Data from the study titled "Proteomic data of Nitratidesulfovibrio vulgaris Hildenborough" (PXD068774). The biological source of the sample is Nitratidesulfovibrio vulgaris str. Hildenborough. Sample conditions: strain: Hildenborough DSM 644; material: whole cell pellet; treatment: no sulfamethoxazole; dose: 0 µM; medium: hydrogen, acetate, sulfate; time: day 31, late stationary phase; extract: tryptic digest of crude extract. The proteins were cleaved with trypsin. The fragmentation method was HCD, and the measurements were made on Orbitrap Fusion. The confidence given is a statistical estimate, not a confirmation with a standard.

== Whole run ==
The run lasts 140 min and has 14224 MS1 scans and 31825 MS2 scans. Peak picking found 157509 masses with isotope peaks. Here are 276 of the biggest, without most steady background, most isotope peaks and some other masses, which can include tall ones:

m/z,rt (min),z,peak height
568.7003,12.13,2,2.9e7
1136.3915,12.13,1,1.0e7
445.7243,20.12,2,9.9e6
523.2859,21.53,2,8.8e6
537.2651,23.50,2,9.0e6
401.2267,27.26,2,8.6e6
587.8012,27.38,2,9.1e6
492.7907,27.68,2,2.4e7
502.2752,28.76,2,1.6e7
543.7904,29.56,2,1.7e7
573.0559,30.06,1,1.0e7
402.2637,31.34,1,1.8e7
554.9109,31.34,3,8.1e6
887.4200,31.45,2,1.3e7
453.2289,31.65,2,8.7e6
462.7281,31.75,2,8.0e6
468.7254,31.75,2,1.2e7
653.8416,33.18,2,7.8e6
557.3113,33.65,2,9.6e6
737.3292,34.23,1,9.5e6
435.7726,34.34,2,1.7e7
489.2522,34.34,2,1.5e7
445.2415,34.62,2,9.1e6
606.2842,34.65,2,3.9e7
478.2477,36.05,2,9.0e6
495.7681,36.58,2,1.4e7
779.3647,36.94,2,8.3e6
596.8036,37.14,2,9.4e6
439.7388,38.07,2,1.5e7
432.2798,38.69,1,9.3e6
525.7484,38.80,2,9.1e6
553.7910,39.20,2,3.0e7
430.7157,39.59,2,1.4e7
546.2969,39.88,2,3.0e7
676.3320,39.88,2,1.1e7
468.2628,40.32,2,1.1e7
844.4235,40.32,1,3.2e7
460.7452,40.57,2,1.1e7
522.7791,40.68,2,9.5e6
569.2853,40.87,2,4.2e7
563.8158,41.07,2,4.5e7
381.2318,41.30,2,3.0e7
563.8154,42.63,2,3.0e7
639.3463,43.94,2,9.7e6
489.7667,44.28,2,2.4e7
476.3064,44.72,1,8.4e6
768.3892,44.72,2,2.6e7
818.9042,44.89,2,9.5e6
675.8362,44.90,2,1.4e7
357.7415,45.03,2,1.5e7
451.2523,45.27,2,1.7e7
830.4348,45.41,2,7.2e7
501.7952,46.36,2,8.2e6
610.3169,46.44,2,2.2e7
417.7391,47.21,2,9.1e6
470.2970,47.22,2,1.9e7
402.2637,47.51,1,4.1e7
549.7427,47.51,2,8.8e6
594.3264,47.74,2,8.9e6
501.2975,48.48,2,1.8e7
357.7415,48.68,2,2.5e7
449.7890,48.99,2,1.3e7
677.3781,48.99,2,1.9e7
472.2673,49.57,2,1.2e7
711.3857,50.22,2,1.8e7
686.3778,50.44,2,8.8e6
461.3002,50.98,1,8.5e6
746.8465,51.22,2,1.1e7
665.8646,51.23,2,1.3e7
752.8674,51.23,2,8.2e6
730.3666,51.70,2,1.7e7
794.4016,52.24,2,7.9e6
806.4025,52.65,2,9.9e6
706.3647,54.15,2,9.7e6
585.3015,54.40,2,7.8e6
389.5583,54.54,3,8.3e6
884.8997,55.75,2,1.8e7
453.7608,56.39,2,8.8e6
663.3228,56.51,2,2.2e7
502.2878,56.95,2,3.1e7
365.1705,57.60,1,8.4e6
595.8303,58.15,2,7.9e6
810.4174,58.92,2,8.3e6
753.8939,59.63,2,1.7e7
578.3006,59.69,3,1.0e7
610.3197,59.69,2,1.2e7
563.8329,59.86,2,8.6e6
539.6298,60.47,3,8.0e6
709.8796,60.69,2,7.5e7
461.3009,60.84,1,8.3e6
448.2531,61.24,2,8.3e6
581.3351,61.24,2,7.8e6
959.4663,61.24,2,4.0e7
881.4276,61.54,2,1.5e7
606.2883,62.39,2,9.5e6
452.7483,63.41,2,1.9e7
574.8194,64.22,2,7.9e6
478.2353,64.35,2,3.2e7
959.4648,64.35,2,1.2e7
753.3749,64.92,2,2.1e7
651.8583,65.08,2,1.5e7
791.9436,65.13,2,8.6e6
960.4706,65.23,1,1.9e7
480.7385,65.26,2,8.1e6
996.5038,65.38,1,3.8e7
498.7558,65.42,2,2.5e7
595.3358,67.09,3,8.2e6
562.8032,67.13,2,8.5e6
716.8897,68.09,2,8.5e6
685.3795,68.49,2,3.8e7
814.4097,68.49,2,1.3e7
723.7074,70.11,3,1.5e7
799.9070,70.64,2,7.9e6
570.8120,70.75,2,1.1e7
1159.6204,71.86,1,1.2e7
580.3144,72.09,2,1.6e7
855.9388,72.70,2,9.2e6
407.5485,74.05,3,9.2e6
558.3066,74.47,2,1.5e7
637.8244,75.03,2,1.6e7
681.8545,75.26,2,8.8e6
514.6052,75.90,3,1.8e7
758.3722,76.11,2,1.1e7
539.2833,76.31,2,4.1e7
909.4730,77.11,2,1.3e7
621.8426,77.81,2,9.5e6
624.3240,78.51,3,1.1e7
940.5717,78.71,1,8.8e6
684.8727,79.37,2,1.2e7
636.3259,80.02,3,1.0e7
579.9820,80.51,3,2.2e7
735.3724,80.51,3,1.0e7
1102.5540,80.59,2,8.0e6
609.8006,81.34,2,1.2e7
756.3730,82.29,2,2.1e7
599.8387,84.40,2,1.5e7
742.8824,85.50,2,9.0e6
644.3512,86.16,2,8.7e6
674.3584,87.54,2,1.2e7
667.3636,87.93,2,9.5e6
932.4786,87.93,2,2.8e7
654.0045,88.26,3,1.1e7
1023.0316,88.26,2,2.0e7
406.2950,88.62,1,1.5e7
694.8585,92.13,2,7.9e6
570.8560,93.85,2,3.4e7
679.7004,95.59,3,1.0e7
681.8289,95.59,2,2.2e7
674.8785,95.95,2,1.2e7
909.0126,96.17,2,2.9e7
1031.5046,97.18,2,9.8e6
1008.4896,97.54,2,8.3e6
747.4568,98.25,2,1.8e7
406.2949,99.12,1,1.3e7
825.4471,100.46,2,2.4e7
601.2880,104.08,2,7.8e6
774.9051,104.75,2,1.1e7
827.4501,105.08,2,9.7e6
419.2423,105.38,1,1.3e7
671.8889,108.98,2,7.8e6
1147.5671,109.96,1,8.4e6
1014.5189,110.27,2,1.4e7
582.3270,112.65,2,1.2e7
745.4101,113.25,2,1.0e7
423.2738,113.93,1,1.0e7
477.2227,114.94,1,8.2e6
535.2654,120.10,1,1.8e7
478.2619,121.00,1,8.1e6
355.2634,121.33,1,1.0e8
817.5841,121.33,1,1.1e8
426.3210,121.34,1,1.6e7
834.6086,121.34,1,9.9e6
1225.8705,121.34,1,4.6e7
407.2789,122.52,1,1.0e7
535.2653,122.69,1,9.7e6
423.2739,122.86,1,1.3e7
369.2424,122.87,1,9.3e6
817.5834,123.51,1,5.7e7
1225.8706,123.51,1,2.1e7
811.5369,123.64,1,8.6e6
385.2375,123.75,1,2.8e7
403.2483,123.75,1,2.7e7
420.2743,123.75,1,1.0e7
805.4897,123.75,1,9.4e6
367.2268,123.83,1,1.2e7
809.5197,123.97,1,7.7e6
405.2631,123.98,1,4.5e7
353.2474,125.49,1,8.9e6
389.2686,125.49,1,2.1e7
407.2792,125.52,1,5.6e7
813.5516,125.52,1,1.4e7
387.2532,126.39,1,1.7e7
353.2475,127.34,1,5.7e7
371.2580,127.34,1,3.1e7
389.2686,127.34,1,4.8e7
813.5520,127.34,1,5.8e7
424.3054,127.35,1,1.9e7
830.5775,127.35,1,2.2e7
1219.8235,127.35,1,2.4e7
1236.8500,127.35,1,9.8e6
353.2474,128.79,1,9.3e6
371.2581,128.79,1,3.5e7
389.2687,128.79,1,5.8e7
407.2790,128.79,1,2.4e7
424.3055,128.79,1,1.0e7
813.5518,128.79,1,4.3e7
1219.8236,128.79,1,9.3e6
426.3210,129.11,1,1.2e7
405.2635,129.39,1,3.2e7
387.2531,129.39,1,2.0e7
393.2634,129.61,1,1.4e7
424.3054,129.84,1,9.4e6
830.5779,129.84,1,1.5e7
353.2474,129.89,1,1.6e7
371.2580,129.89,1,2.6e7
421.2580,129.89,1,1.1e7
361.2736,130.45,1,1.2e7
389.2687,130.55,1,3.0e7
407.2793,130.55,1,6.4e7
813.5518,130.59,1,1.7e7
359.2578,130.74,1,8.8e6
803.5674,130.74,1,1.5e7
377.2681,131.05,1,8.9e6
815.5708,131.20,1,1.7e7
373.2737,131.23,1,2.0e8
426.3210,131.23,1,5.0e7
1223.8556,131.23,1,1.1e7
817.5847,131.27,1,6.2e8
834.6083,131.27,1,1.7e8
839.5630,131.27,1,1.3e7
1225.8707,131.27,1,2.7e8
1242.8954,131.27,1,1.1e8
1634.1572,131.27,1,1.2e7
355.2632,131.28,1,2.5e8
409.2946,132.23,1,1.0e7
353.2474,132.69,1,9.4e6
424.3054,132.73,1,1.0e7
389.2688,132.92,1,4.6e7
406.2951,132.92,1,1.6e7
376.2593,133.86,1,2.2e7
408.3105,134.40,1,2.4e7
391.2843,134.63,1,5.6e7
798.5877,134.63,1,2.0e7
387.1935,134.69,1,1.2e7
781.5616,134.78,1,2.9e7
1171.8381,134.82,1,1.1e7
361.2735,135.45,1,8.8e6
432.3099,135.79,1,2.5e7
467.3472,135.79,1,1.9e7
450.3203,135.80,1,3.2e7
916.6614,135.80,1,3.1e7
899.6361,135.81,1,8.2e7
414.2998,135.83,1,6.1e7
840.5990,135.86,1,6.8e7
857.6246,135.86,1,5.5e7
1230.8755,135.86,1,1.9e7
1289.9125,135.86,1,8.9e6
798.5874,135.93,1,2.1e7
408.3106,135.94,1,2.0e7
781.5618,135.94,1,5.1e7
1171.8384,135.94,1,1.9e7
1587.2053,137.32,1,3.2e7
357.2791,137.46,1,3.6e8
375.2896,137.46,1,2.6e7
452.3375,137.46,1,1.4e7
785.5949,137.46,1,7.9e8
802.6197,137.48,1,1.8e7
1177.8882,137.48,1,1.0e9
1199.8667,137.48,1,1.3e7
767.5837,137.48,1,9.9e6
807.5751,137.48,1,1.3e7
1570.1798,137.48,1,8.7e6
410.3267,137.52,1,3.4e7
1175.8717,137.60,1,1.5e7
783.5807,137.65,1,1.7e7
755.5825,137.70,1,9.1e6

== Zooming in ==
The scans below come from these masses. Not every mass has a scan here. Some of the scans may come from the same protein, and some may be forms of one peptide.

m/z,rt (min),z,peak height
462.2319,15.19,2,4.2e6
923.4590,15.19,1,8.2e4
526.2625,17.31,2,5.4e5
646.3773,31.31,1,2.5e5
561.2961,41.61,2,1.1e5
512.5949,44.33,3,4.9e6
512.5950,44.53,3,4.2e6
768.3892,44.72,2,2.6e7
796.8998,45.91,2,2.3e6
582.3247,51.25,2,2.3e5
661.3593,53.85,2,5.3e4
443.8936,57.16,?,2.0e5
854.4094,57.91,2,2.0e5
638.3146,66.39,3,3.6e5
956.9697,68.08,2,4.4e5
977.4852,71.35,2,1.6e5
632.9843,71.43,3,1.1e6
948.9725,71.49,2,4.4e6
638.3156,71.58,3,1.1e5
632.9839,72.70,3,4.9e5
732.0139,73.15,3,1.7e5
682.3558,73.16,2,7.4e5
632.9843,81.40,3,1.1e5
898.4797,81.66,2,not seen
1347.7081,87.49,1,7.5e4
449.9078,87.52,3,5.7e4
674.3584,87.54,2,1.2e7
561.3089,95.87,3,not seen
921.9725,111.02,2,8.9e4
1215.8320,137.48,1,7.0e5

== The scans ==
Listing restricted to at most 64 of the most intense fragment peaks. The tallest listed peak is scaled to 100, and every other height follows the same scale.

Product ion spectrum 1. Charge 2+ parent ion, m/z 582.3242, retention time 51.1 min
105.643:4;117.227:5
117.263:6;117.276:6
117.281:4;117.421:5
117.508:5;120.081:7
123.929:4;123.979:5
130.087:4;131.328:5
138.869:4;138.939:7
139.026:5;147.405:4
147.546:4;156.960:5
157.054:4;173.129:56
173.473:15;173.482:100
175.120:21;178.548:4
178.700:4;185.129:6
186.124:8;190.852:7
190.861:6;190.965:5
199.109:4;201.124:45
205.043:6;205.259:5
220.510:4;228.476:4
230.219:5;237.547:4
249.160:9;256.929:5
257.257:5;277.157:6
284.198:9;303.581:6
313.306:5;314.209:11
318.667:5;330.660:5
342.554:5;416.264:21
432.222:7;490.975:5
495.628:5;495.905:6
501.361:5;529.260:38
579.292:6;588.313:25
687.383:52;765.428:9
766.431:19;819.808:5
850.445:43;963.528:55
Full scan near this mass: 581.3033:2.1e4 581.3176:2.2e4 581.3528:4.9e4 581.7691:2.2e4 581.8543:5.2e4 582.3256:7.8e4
Peaks accounted for: 173.129 (a2), 175.120 (y1), 185.129 (int. IA), 201.124 (b2), 249.160 (int. LY-CO), 277.157 (int. LY), 314.209 (b3), 416.264 (y4), 588.313 (y6), 687.383 (y7), 850.445 (y8), 963.528 (y9)
Assignment: TVLYVGDGIAR (confidence 99%)
From: ATP synthase subunit alpha (atpA, Q72E02)

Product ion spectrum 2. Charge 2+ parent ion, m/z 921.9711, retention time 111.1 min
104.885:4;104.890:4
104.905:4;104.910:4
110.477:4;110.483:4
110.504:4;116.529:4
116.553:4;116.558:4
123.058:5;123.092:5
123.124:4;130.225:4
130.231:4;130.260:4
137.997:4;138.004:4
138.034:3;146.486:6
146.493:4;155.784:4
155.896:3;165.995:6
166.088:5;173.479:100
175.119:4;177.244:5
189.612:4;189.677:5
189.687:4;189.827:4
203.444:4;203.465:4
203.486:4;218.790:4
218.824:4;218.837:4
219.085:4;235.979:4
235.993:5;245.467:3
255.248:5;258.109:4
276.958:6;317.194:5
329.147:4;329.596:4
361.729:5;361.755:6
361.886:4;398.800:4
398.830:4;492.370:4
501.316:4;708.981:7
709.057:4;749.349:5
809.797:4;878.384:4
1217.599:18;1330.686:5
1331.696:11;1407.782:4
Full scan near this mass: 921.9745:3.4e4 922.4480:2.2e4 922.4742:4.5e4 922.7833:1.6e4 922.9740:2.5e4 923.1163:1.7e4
Peaks accounted for: 175.119 (y1), 258.109 (b3), 317.194 (y3), 329.147 (b4), 501.316 (y5), 1217.599 (y11), 1330.686 (y12)
Assignment: AADAALLC[Carbamidomethyl]EAQDILAAAR (confidence 90%)
From: Flagellar assembly protein FliH (DVUA0118, Q72WH1)

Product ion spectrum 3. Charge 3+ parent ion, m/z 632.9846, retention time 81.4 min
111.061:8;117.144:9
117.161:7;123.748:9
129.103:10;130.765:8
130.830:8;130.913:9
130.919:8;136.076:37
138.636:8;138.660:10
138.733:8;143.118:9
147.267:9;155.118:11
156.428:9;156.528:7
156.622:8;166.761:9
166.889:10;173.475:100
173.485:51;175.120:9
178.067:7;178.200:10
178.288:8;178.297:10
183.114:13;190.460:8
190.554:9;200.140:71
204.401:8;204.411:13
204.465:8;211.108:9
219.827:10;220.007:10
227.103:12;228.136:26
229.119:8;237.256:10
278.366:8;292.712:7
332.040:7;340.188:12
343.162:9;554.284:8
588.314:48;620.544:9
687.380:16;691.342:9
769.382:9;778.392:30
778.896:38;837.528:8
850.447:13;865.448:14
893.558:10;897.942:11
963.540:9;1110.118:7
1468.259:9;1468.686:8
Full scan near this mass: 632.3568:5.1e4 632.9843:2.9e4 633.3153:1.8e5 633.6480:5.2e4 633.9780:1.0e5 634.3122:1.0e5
Relative to scan 1, the neutral mass is about 733.30 Da heavier. The peaks in common include scan 1's y1, y6, y7, y8 and y9.
Peaks accounted for: 136.076 (Y immonium), 175.120 (y1), 211.108 (b2-H2O), 229.119 (b2), 588.314 (y6), 687.380 (y7), 850.447 (y8), 963.540 (y9)
Assignment: VEMSETGTVLYVGDGIAR (confidence 90%)
From: ATP synthase subunit alpha (atpA, Q72E02)

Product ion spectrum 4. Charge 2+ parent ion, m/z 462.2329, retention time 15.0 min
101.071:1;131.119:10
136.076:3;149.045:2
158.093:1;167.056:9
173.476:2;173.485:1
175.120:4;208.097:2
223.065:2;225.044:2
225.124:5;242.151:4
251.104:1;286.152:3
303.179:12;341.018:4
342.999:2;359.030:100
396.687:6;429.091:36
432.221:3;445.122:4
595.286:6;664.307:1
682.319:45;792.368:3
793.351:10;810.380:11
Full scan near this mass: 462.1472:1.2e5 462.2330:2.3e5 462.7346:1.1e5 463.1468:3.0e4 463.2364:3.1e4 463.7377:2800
Peaks accounted for: 101.071 (Q immonium), 136.076 (Y immonium), 158.093 (y1-NH3), 175.120 (y1), 225.124 (b2-NH3), 242.151 (b2), 251.104 (int. SY), 286.152 (y2-NH3), 303.179 (y2), 396.687 (y6-H2O^2+), 432.221 (y3), 595.286 (y4), 664.307 (y5-H2O), 682.319 (y5), 792.368 (y6-H2O), 793.351 (y6-NH3), 810.380 (y6)
Assignment: IQSYEQR (confidence 99%)
From: ATP synthase subunit alpha (atpA, Q72E02)

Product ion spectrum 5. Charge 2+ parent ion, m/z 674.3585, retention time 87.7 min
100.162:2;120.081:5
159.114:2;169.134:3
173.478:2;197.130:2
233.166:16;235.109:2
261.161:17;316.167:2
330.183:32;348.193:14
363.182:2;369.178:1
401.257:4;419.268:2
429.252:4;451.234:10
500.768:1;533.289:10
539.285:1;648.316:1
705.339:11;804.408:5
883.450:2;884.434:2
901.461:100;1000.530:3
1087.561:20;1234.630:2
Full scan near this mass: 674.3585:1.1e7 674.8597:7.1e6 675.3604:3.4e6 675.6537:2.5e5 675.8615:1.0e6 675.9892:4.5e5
Peaks accounted for: 120.081 (F immonium), 169.134 (int. VP-CO), 197.130 (int. VP), 233.166 (a2), 235.109 (int. FS), 261.161 (b2), 330.183 (b3-H2O), 348.193 (b3), 363.182 (y3), 369.178 (int. PVGD), 429.252 (b4-H2O), 451.234 (y9^2+), 500.768 (y10^2+), 533.289 (y5), 539.285 (int. PVGDAV), 648.316 (y6), 705.339 (y7), 804.408 (y8), 883.450 (y9-H2O), 884.434 (y9-NH3), 901.461 (y9), 1000.530 (y10), 1087.561 (y11), 1234.630 (y12)
Assignment: IFSVPVGDAVMGR (confidence 99%)
From: ATP synthase subunit alpha (atpA, Q72E02)

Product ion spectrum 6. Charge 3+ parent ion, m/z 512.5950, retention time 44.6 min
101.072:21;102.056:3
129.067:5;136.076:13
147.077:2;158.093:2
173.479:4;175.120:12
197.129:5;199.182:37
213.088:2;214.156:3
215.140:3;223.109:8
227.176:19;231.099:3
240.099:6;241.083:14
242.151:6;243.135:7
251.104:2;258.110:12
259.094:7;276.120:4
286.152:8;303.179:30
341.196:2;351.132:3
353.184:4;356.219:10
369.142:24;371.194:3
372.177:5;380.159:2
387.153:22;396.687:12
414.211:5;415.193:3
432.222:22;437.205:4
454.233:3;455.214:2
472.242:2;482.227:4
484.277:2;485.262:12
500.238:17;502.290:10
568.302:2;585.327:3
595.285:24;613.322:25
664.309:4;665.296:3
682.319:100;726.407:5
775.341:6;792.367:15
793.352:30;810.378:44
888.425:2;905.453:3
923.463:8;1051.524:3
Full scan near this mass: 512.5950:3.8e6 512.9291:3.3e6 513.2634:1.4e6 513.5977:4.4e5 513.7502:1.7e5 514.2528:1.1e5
Relative to scan 4, the neutral mass is about 612.31 Da heavier. Shared peaks include that scan's y1, y2, y3, y4, y5 and y6.
Peaks accounted for: 101.072 (Q immonium), 102.056 (E immonium), 136.076 (Y immonium), 158.093 (y1-NH3), 175.120 (y1), 199.182 (a2), 214.156 (int. QI-CO), 215.140 (int. IE-CO), 223.109 (int. SY-CO), 227.176 (b2), 231.099 (int. EE-CO), 240.099 (int. EQ-H2O), 241.083 (int. EE-H2O), 242.151 (int. QI), 243.135 (int. IE), 251.104 (int. SY), 258.110 (int. EQ), 259.094 (int. EE), 286.152 (y2-NH3), 303.179 (y2), 353.184 (int. EQI-H2O), 356.219 (b3), 369.142 (int. EEQ-H2O), 371.194 (int. EQI), 372.177 (int. IEE), 387.153 (int. EEQ), 396.687 (y6-H2O^2+), 414.211 (y3-H2O), 415.193 (y3-NH3), 432.222 (y3), 437.205 (y10^3+), 485.262 (b4), 500.238 (int. IEEQ), 585.327 (a5), 595.285 (y4), 613.322 (b5), 664.309 (y5-H2O), 665.296 (y5-NH3), 682.319 (y5), 726.407 (b6), 792.367 (y6-H2O), 793.352 (y6-NH3), 810.378 (y6), 905.453 (y7-H2O), 923.463 (y7), 1051.524 (y8)
Assignment: IIEEQIQSYEQR (confidence 99%)
From: ATP synthase subunit alpha (atpA, Q72E02)

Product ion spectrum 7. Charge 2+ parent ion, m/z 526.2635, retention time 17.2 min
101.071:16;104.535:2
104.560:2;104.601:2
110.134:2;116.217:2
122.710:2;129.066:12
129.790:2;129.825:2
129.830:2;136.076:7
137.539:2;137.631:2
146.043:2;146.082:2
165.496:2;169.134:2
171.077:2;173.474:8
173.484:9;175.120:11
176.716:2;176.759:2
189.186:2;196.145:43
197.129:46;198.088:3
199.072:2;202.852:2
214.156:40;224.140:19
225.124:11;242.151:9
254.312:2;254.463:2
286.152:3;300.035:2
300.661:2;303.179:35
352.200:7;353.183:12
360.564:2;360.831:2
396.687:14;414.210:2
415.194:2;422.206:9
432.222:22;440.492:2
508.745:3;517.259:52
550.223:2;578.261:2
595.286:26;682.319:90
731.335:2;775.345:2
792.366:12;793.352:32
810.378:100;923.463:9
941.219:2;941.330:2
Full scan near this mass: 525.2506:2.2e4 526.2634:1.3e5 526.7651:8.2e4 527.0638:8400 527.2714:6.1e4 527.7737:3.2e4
Compared with scan 4, this peptide measures about 128.06 Da heavier. Shared peaks include that scan's y1, y2, y3, y4, y5 and y6.
Peaks accounted for: 101.071 (a1), 136.076 (Y immonium), 175.120 (y1), 214.156 (a2), 224.140 (b2-H2O), 225.124 (b2-NH3), 242.151 (b2), 286.152 (y2-NH3), 303.179 (y2), 352.200 (b3-H2O), 353.183 (b3-NH3), 396.687 (y6-H2O^2+), 414.210 (y3-H2O), 415.194 (y3-NH3), 432.222 (y3), 517.259 (p-H2O^2+), 578.261 (y4-NH3), 595.286 (y4), 682.319 (y5), 731.335 (b6-H2O), 792.366 (y6-H2O), 793.352 (y6-NH3), 810.378 (y6), 923.463 (y7)
Assignment: QIQSYEQR (confidence 99%)
From: ATP synthase subunit alpha (atpA, Q72E02)

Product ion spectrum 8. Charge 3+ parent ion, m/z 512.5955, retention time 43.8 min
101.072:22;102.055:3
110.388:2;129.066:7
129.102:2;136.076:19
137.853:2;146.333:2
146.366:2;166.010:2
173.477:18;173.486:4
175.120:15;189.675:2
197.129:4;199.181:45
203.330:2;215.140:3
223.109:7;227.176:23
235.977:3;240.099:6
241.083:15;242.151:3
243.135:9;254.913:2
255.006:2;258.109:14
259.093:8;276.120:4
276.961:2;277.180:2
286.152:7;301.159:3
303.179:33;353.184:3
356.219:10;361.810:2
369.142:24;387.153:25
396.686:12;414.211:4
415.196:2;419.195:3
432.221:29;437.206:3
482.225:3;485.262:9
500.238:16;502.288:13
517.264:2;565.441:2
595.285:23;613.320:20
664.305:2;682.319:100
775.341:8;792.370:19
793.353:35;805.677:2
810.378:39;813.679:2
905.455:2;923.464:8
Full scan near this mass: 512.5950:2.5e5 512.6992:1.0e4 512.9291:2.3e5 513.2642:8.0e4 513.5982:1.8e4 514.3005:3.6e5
Same precursor as scan 6. Shared peaks include scan 6's y1, y2, y3, y4, y5, y6, y7 and y10^3+.
Peaks accounted for: 101.072 (Q immonium), 102.055 (E immonium), 136.076 (Y immonium), 175.120 (y1), 199.181 (a2), 215.140 (int. IE-CO), 227.176 (b2), 240.099 (int. EQ-H2O), 241.083 (int. EE-H2O), 242.151 (int. QI), 243.135 (int. IE), 258.109 (int. EQ), 259.093 (int. EE), 286.152 (y2-NH3), 303.179 (y2), 356.219 (b3), 369.142 (int. EEQ-H2O), 387.153 (int. EEQ), 396.686 (y6-H2O^2+), 414.211 (y3-H2O), 415.196 (y3-NH3), 432.221 (y3), 437.206 (y10^3+), 485.262 (b4), 500.238 (int. IEEQ), 517.264 (y8-H2O^2+), 595.285 (y4), 613.320 (b5), 664.305 (y5-H2O), 682.319 (y5), 792.370 (y6-H2O), 793.353 (y6-NH3), 810.378 (y6), 905.455 (y7-H2O), 923.464 (y7)
Assignment: IIEEQIQSYEQR (confidence 99%)
From: ATP synthase subunit alpha (atpA, Q72E02)

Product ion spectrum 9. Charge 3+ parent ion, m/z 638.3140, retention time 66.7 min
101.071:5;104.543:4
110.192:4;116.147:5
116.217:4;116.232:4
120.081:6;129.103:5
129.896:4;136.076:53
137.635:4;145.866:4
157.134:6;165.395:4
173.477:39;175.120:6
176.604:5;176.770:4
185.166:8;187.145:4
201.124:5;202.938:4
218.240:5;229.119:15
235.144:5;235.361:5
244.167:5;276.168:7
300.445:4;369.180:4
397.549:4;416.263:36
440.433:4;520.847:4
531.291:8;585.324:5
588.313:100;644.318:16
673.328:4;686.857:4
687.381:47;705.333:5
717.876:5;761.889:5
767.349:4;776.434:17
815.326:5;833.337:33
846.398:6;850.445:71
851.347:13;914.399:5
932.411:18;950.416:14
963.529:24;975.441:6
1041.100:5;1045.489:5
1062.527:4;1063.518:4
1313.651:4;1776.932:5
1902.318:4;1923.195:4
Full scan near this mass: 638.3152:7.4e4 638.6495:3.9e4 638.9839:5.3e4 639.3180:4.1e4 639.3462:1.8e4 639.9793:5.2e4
Relative to scan 3, the neutral mass is about 15.99 Da heavier. Recurring here: scan 3's b2, y1, y6, y7, y8 and y9.
Peaks accounted for: 136.076 (Y immonium), 175.120 (y1), 201.124 (a2), 229.119 (b2), 416.263 (y4), 531.291 (y5), 588.313 (y6), 687.381 (y7), 833.337 (b8-H2O), 850.445 (y8), 851.347 (b8), 932.411 (b9-H2O), 950.416 (b9), 963.529 (y9), 1045.489 (b10-H2O)
Assignment: VEM[Oxidation]SETGTVLYVGDGIAR (confidence 99%)
From: ATP synthase subunit alpha (atpA, Q72E02)

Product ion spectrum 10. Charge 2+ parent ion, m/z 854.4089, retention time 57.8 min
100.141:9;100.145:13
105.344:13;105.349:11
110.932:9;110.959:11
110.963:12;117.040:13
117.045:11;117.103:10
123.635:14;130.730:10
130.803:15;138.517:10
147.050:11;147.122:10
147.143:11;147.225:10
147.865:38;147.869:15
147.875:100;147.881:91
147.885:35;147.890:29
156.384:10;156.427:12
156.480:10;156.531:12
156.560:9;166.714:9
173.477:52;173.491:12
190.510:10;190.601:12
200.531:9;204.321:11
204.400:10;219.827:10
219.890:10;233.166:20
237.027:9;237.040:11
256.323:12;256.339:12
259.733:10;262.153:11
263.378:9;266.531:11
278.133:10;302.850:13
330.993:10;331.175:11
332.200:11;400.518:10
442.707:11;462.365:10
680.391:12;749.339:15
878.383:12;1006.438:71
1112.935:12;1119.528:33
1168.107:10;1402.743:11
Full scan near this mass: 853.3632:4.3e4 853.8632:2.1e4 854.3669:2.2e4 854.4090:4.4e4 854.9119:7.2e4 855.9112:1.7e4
Peaks accounted for: 233.166 (a2), 262.153 (y2), 332.200 (b3), 749.339 (y7), 878.383 (y8), 1006.438 (y9), 1119.528 (b9)
Assignment: FLAEQLQEC[Carbamidomethyl]GGNVSR (confidence 90%)
From: Sigma-54 dependent transcriptional regulator/response regulator (DVU_2934, Q727C1)

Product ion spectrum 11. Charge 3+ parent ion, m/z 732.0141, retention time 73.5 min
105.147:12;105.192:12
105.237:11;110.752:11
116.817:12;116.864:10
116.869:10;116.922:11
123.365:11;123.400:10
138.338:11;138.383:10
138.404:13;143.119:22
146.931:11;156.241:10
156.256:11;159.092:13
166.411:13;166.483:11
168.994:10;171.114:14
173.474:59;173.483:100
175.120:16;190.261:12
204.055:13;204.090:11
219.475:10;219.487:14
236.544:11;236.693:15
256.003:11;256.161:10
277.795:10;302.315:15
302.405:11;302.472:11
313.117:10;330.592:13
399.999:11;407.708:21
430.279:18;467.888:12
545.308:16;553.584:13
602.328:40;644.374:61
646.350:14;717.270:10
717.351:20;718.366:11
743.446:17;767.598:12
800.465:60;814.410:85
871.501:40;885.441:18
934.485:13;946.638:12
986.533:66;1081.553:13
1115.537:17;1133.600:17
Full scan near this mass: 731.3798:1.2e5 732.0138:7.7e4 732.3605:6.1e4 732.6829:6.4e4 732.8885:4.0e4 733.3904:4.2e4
Peaks accounted for: 143.119 (a2), 171.114 (b2), 175.120 (y1), 407.708 (y8^2+), 545.308 (y5), 602.328 (y6), 717.351 (y7), 814.410 (y8), 885.441 (y9), 1115.537 (y11)
Assignment: GILEDEGHEVTEAPDGEAGLR (confidence 90%)
From: Sigma-54 dependent transcriptional regulator/response regulator (DVU_2934, Q727C1)

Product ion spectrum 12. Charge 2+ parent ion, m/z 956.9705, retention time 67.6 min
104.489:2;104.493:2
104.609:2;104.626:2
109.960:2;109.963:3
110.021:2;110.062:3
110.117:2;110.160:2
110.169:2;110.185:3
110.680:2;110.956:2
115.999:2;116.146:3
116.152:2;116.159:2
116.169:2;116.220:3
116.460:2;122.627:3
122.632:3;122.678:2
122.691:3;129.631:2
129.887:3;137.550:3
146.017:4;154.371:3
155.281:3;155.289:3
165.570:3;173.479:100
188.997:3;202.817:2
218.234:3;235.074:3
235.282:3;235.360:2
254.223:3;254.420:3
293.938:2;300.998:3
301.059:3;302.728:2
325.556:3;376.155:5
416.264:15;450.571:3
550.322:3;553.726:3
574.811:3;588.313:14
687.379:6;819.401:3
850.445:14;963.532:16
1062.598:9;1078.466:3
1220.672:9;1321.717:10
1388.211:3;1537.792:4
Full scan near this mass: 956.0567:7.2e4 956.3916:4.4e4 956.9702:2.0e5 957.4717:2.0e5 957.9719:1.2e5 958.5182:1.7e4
The same neutral mass as scan 9, in a different charge state. Shared peaks include scan 9's y4, y6, y7, y8 and y9.
Peaks accounted for: 376.155 (b3), 416.264 (y4), 588.313 (y6), 687.379 (y7), 850.445 (y8), 963.532 (y9), 1062.598 (y10), 1220.672 (y12), 1321.717 (y13), 1537.792 (y15)
Assignment: VEM[Oxidation]SETGTVLYVGDGIAR (confidence 99%)
From: ATP synthase subunit alpha (atpA, Q72E02)

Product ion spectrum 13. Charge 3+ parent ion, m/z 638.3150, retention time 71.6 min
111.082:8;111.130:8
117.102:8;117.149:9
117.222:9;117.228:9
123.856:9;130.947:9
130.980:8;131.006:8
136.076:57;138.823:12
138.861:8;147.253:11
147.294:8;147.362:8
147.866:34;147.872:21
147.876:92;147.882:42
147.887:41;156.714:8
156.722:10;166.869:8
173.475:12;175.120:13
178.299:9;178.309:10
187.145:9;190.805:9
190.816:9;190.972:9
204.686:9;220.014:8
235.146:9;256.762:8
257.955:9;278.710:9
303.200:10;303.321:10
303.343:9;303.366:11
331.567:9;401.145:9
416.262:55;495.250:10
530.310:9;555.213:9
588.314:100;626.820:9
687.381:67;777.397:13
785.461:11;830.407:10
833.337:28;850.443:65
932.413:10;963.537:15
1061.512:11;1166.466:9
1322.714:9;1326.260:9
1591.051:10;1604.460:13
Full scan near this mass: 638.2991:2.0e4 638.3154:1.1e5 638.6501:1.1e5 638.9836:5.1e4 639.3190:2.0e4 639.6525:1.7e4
Same precursor as scan 9, but 5 min later. Shared peaks include that scan's y1, y4, y6, y7, y8 and y9.
Peaks accounted for: 136.076 (Y immonium), 175.120 (y1), 416.262 (y4), 588.314 (y6), 687.381 (y7), 833.337 (b8-H2O), 850.443 (y8), 932.413 (b9-H2O), 963.537 (y9)
Assignment: VEM[Oxidation]SETGTVLYVGDGIAR (confidence 90%)
From: ATP synthase subunit alpha (atpA, Q72E02)

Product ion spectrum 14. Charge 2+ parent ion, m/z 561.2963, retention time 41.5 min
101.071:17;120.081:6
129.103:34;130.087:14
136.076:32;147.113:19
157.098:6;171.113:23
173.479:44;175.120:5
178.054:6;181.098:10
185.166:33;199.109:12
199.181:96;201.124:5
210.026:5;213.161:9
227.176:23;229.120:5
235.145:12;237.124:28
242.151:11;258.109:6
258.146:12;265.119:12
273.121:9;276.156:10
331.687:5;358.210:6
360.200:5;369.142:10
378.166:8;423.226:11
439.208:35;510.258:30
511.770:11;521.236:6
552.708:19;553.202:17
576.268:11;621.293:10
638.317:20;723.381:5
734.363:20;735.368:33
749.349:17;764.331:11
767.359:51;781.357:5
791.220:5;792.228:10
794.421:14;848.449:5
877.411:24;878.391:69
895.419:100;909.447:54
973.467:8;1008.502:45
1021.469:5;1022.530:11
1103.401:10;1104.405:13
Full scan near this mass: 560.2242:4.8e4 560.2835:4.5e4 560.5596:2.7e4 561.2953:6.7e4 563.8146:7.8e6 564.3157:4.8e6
Peaks accounted for: 101.071 (Q immonium), 120.081 (F immonium), 129.103 (y1-H2O), 130.087 (y1-NH3), 147.113 (y1), 199.181 (a2), 227.176 (b2), 242.151 (int. LQ), 258.109 (int. QE), 258.146 (y2-H2O), 276.156 (y2), 423.226 (y3), 439.208 (y7-H2O^2+), 510.258 (y4), 621.293 (y5-NH3), 638.317 (y5), 749.349 (y6-H2O), 767.359 (y6), 877.411 (y7-H2O), 878.391 (y7-NH3), 895.419 (y7), 1008.502 (y8)
Assignment: ILQEQSFEK (confidence 99%)
From: Sigma-54 dependent transcriptional regulator/response regulator (DVU_2934, Q727C1)

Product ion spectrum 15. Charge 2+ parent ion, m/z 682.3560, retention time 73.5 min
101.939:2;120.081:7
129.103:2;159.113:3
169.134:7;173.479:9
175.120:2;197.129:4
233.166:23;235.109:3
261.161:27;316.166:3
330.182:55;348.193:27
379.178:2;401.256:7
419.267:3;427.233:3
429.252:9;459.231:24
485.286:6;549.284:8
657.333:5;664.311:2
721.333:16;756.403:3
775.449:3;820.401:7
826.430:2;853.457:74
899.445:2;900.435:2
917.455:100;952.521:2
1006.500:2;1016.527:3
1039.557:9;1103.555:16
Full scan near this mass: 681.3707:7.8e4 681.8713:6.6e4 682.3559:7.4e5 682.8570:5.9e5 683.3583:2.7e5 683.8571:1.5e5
Compared with scan 5, this peptide measures about 15.99 Da heavier. The peaks in common include that scan's b2 and b3. Moved by the same mass: that scan's y3 to 379.178, y5 to 549.284, y6 to 664.311, y7 to 721.333, y8 to 820.401.
Peaks accounted for: 120.081 (F immonium), 169.134 (int. VP-CO), 175.120 (y1), 197.129 (int. VP), 233.166 (a2), 235.109 (int. FS), 261.161 (b2), 330.182 (b3-H2O), 348.193 (b3), 379.178 (y3), 427.233 (y9-CH4SO^2+), 429.252 (b4-H2O), 459.231 (y9^2+), 485.286 (y5-CH4SO), 549.284 (y5), 657.333 (y7-CH4SO), 664.311 (y6), 721.333 (y7), 756.403 (y8-CH4SO), 820.401 (y8), 853.457 (y9-CH4SO), 899.445 (y9-H2O), 900.435 (y9-NH3), 917.455 (y9), 952.521 (y10-CH4SO), 1016.527 (y10), 1039.557 (y11-CH4SO), 1103.555 (y11)
Assignment: IFSVPVGDAVM[Oxidation]GR (confidence 99%)
From: ATP synthase subunit alpha (atpA, Q72E02)

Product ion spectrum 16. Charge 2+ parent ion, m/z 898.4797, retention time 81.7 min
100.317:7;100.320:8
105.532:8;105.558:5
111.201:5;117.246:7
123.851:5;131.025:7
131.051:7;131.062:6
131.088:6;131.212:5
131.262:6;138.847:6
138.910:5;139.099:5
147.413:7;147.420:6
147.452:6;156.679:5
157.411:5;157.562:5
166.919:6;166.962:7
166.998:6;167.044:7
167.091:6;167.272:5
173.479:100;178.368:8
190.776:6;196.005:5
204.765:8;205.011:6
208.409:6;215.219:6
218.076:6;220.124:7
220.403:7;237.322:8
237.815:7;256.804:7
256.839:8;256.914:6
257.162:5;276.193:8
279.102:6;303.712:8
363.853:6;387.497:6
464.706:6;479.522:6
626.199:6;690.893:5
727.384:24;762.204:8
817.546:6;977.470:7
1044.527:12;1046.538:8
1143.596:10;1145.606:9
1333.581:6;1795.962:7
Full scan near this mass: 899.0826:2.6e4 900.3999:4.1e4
Peaks accounted for: nothing assigned
Assignment: none found

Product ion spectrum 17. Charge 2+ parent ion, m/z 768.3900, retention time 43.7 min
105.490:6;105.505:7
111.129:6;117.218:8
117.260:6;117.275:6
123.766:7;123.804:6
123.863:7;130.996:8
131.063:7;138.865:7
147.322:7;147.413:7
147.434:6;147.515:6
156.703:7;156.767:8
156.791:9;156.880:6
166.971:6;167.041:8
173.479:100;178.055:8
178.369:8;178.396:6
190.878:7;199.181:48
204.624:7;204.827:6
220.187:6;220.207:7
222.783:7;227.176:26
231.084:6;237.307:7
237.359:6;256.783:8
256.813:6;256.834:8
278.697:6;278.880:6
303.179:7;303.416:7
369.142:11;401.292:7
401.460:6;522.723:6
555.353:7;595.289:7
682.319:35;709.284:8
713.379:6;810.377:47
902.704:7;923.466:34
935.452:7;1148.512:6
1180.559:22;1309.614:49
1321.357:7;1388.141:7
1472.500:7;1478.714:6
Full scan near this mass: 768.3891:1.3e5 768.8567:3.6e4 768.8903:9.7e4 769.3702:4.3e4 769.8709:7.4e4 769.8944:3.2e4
The same neutral mass as scan 8, in a different charge state and at about the same time. Recurring here: that scan's b2, y2, y4, y5, y6 and y7.
Peaks accounted for: 199.181 (a2), 227.176 (b2), 303.179 (y2), 595.289 (y4), 682.319 (y5), 810.377 (y6), 923.466 (y7), 1180.559 (y9), 1309.614 (y10)
Assignment: IIEEQIQSYEQR (confidence 99%)
From: ATP synthase subunit alpha (atpA, Q72E02)

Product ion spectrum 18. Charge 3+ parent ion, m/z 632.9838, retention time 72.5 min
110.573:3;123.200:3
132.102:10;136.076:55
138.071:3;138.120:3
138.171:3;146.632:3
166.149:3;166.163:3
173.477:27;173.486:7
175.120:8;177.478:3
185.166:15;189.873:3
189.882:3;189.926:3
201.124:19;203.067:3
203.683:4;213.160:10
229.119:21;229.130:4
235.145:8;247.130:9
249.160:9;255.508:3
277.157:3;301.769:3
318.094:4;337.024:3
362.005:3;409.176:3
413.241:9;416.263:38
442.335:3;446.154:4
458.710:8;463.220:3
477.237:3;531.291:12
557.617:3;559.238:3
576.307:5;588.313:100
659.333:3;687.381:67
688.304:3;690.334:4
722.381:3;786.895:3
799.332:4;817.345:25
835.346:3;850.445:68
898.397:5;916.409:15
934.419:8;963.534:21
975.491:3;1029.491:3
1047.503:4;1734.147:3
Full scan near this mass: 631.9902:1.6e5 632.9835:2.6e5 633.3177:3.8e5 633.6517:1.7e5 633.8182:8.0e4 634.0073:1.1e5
The same precursor as scan 3, but 9 min earlier. The peaks in common include scan 3's b2, y1, y6, y7, y8 and y9.
Peaks accounted for: 136.076 (Y immonium), 175.120 (y1), 185.166 (int. VL-CO), 201.124 (a2), 213.160 (int. VL), 229.119 (b2), 229.130 (y2-NH3), 249.160 (int. LY-CO), 277.157 (int. LY), 416.263 (y4), 531.291 (y5), 588.313 (y6), 687.381 (y7), 817.345 (b8-H2O), 835.346 (b8), 850.445 (y8), 916.409 (b9-H2O), 934.419 (b9), 963.534 (y9), 1029.491 (b10-H2O), 1047.503 (b10)
Assignment: VEMSETGTVLYVGDGIAR (confidence 99%)
From: ATP synthase subunit alpha (atpA, Q72E02)

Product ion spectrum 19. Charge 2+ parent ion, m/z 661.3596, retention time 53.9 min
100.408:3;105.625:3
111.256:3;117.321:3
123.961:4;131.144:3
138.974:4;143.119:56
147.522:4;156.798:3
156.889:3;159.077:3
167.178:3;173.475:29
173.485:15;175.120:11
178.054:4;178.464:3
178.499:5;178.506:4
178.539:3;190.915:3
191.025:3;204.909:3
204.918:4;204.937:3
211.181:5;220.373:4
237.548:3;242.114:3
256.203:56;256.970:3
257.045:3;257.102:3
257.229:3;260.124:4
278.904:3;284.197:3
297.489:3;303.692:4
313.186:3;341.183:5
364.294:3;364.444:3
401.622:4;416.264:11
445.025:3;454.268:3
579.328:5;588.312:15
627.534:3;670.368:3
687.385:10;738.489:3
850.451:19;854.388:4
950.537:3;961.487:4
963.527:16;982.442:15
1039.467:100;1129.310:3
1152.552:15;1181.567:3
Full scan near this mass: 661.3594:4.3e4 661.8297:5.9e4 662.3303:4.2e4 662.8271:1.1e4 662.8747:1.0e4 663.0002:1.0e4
Compared with scan 1, the neutral mass is about 158.07 Da heavier. The peaks in common include that scan's y1, y4, y6, y7, y8 and y9.
Peaks accounted for: 159.077 (b2), 175.120 (y1), 242.114 (b3-H2O), 260.124 (b3), 341.183 (b4-H2O), 416.264 (y4), 454.268 (b5-H2O), 588.312 (y6), 687.385 (y7), 850.451 (y8), 963.527 (y9)
Assignment: TGTVLYVGDGIAR (confidence 99%)
From: ATP synthase subunit alpha (atpA, Q72E02)

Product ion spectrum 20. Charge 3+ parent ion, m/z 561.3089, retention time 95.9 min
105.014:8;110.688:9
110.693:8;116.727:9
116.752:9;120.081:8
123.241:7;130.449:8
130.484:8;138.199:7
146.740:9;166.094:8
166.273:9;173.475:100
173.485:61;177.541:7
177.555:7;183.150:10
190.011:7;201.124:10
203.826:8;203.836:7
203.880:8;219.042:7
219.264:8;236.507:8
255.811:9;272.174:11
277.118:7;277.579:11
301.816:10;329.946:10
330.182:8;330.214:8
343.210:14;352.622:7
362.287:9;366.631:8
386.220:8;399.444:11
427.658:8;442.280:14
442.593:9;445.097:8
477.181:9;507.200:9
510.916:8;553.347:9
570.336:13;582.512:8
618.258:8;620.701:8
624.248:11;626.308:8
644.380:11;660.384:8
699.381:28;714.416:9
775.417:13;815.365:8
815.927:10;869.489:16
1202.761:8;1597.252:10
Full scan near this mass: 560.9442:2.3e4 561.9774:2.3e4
Peaks accounted for: 272.174 (y2), 343.210 (y3), 442.280 (y4), 570.336 (y5), 699.381 (y6), 869.489 (y8)
Assignment: ADTLALVEGLEQVAPR (confidence 90%)
From: Potassium channel histidine kinase domain protein/universal stress protein (DVU_3336, Q725T9)

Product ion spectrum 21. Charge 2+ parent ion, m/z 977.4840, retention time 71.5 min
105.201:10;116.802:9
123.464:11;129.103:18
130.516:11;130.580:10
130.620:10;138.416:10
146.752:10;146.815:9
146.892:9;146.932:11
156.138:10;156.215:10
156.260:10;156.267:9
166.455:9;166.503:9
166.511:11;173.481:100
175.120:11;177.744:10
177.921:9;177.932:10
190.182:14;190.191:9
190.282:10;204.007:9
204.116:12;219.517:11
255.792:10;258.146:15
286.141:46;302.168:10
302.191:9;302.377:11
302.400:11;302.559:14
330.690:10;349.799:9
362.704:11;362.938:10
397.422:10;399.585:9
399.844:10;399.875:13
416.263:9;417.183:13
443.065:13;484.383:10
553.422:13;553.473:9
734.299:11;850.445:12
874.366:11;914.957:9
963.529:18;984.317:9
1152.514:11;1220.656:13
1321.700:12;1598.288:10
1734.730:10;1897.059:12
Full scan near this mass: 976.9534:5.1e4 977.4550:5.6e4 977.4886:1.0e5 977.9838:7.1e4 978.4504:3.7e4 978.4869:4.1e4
Peaks accounted for: 129.103 (a1), 175.120 (y1), 258.146 (a2), 286.141 (b2), 416.263 (y4), 417.183 (b3), 734.299 (b6), 850.445 (y8), 874.366 (b8-H2O), 963.529 (y9), 1220.656 (y12), 1321.700 (y13)
Assignment: [Carbamidomethyl]-VEMSETGTVLYVGDGIAR (confidence 40%)
From: ATP synthase subunit alpha (atpA, Q72E02), if the peptide is right

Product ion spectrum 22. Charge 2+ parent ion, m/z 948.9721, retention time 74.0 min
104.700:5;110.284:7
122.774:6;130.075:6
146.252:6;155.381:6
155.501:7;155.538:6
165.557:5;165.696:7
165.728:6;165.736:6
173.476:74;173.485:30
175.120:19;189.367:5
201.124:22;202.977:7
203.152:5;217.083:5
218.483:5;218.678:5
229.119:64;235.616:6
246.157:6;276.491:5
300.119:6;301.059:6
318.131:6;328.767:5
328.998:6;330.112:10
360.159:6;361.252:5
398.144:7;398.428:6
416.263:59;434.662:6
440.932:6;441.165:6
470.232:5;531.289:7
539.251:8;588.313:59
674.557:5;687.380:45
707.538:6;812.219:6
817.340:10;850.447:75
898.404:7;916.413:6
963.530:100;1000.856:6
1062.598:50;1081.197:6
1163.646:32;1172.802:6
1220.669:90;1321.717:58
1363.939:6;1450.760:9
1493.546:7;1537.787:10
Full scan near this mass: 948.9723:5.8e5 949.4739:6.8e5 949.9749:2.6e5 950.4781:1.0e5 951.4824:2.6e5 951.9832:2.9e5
The same neutral mass as scan 18, in a different charge state, but 2 min later. The peaks in common include scan 18's b2, y1, y4, y5, y6, y7, y8 and y9.
Peaks accounted for: 175.120 (y1), 201.124 (a2), 217.083 (int. SE), 229.119 (b2), 246.157 (y2), 300.119 (int. SET-H2O), 318.131 (int. SET), 360.159 (b3), 416.263 (y4), 531.289 (y5), 588.313 (y6), 687.380 (y7), 817.340 (b8-H2O), 850.447 (y8), 916.413 (b9-H2O), 963.530 (y9), 1062.598 (y10), 1163.646 (y11), 1220.669 (y12), 1321.717 (y13), 1450.760 (y14), 1537.787 (y15)
Assignment: VEMSETGTVLYVGDGIAR (confidence 99%)
From: ATP synthase subunit alpha (atpA, Q72E02)

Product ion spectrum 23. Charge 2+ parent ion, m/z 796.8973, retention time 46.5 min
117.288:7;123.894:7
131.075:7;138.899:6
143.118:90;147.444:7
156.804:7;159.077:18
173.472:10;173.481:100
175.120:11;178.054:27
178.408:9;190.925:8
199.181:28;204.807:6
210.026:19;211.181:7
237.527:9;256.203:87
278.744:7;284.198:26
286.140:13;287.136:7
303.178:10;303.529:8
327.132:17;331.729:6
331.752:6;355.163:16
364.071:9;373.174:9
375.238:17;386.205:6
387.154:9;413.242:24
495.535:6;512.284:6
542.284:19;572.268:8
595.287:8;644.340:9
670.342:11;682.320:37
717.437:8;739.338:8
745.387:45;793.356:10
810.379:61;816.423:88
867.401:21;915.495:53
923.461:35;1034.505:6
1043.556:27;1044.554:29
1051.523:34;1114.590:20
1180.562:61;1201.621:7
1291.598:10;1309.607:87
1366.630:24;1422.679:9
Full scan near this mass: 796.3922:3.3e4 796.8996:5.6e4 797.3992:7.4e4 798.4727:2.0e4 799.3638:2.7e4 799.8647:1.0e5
Against scan 17, this peptide measures about 57.01 Da heavier. Recurring here: that scan's y2, y4, y5, y6, y7, y9 and y10. Shifted by that mass: that scan's b2 to 284.198.
Peaks accounted for: 143.118 (a1), 175.120 (y1), 256.203 (a2), 284.198 (b2), 303.178 (y2), 387.154 (int. EEQ), 413.242 (b3), 542.284 (b4), 595.287 (y4), 670.342 (b5), 682.320 (y5), 793.356 (y6-NH3), 810.379 (y6), 923.461 (y7), 1034.505 (y8-NH3), 1051.523 (y8), 1180.562 (y9), 1291.598 (y10-H2O), 1309.607 (y10), 1422.679 (y11)
Assignment: [Carbamidomethyl]-IIEEQIQSYEQR (confidence 85%)
From: ATP synthase subunit alpha (atpA, Q72E02)

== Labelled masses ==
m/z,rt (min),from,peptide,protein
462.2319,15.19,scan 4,IQSYEQR,atpA
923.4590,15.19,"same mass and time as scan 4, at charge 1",IQSYEQR,atpA
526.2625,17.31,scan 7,QIQSYEQR,atpA
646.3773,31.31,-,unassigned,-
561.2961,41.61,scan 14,ILQEQSFEK,Sigma-54 dependent transcriptional regulator/response regulator (Q727C1)
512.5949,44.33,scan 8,IIEEQIQSYEQR,atpA
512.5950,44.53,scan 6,IIEEQIQSYEQR,atpA
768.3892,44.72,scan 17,IIEEQIQSYEQR,atpA
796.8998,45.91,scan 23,[Carbamidomethyl]-IIEEQIQSYEQR,atpA
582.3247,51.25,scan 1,TVLYVGDGIAR,atpA
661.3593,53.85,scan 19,TGTVLYVGDGIAR,atpA
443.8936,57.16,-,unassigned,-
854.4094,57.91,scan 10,FLAEQLQEC[Carbamidomethyl]GGNVSR,Sigma-54 dependent transcriptional regulator/response regulator (Q727C1)
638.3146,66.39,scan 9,VEM[Oxidation]SETGTVLYVGDGIAR,atpA
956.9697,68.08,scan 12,VEM[Oxidation]SETGTVLYVGDGIAR,atpA
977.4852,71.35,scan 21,[Carbamidomethyl]-VEMSETGTVLYVGDGIAR (only a guess),"atpA, if the peptide is right"
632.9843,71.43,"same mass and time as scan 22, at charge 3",VEMSETGTVLYVGDGIAR,atpA
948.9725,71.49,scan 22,VEMSETGTVLYVGDGIAR,atpA
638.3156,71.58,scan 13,VEM[Oxidation]SETGTVLYVGDGIAR,atpA
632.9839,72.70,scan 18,VEMSETGTVLYVGDGIAR,atpA
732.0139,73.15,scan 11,GILEDEGHEVTEAPDGEAGLR,Sigma-54 dependent transcriptional regulator/response regulator (Q727C1)
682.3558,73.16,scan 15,IFSVPVGDAVM[Oxidation]GR,atpA
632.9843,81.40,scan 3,VEMSETGTVLYVGDGIAR,atpA
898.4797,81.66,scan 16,unassigned,-
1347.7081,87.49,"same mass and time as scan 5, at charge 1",IFSVPVGDAVMGR,atpA
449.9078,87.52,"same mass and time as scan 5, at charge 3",IFSVPVGDAVMGR,atpA
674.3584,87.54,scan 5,IFSVPVGDAVMGR,atpA
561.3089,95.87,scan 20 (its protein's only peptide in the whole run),ADTLALVEGLEQVAPR,Potassium channel histidine kinase domain protein/universal stress protein (Q725T9) (rests on one peptide)
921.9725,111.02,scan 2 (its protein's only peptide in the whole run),AADAALLC[Carbamidomethyl]EAQDILAAAR,Flagellar assembly protein FliH (Q72WH1) (rests on one peptide)
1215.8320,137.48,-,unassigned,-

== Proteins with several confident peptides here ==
- Scans 1, 3, 4, 5, 6, 7, 8, 9, 12, 13, 15, 17, 18, 19, 22 and 23: 7 peptides of ATP synthase subunit alpha (atpA, Q72E02). These scans cover residues 11-40 and 94-106 of its 502 residues. Scan 21 may belong here too.
- Scans 10, 11 and 14: 3 peptides of Sigma-54 dependent transcriptional regulator/response regulator (DVU_2934, Q727C1). These scans cover residues 20-40, 258-266 and 432-446 of its 472 residues.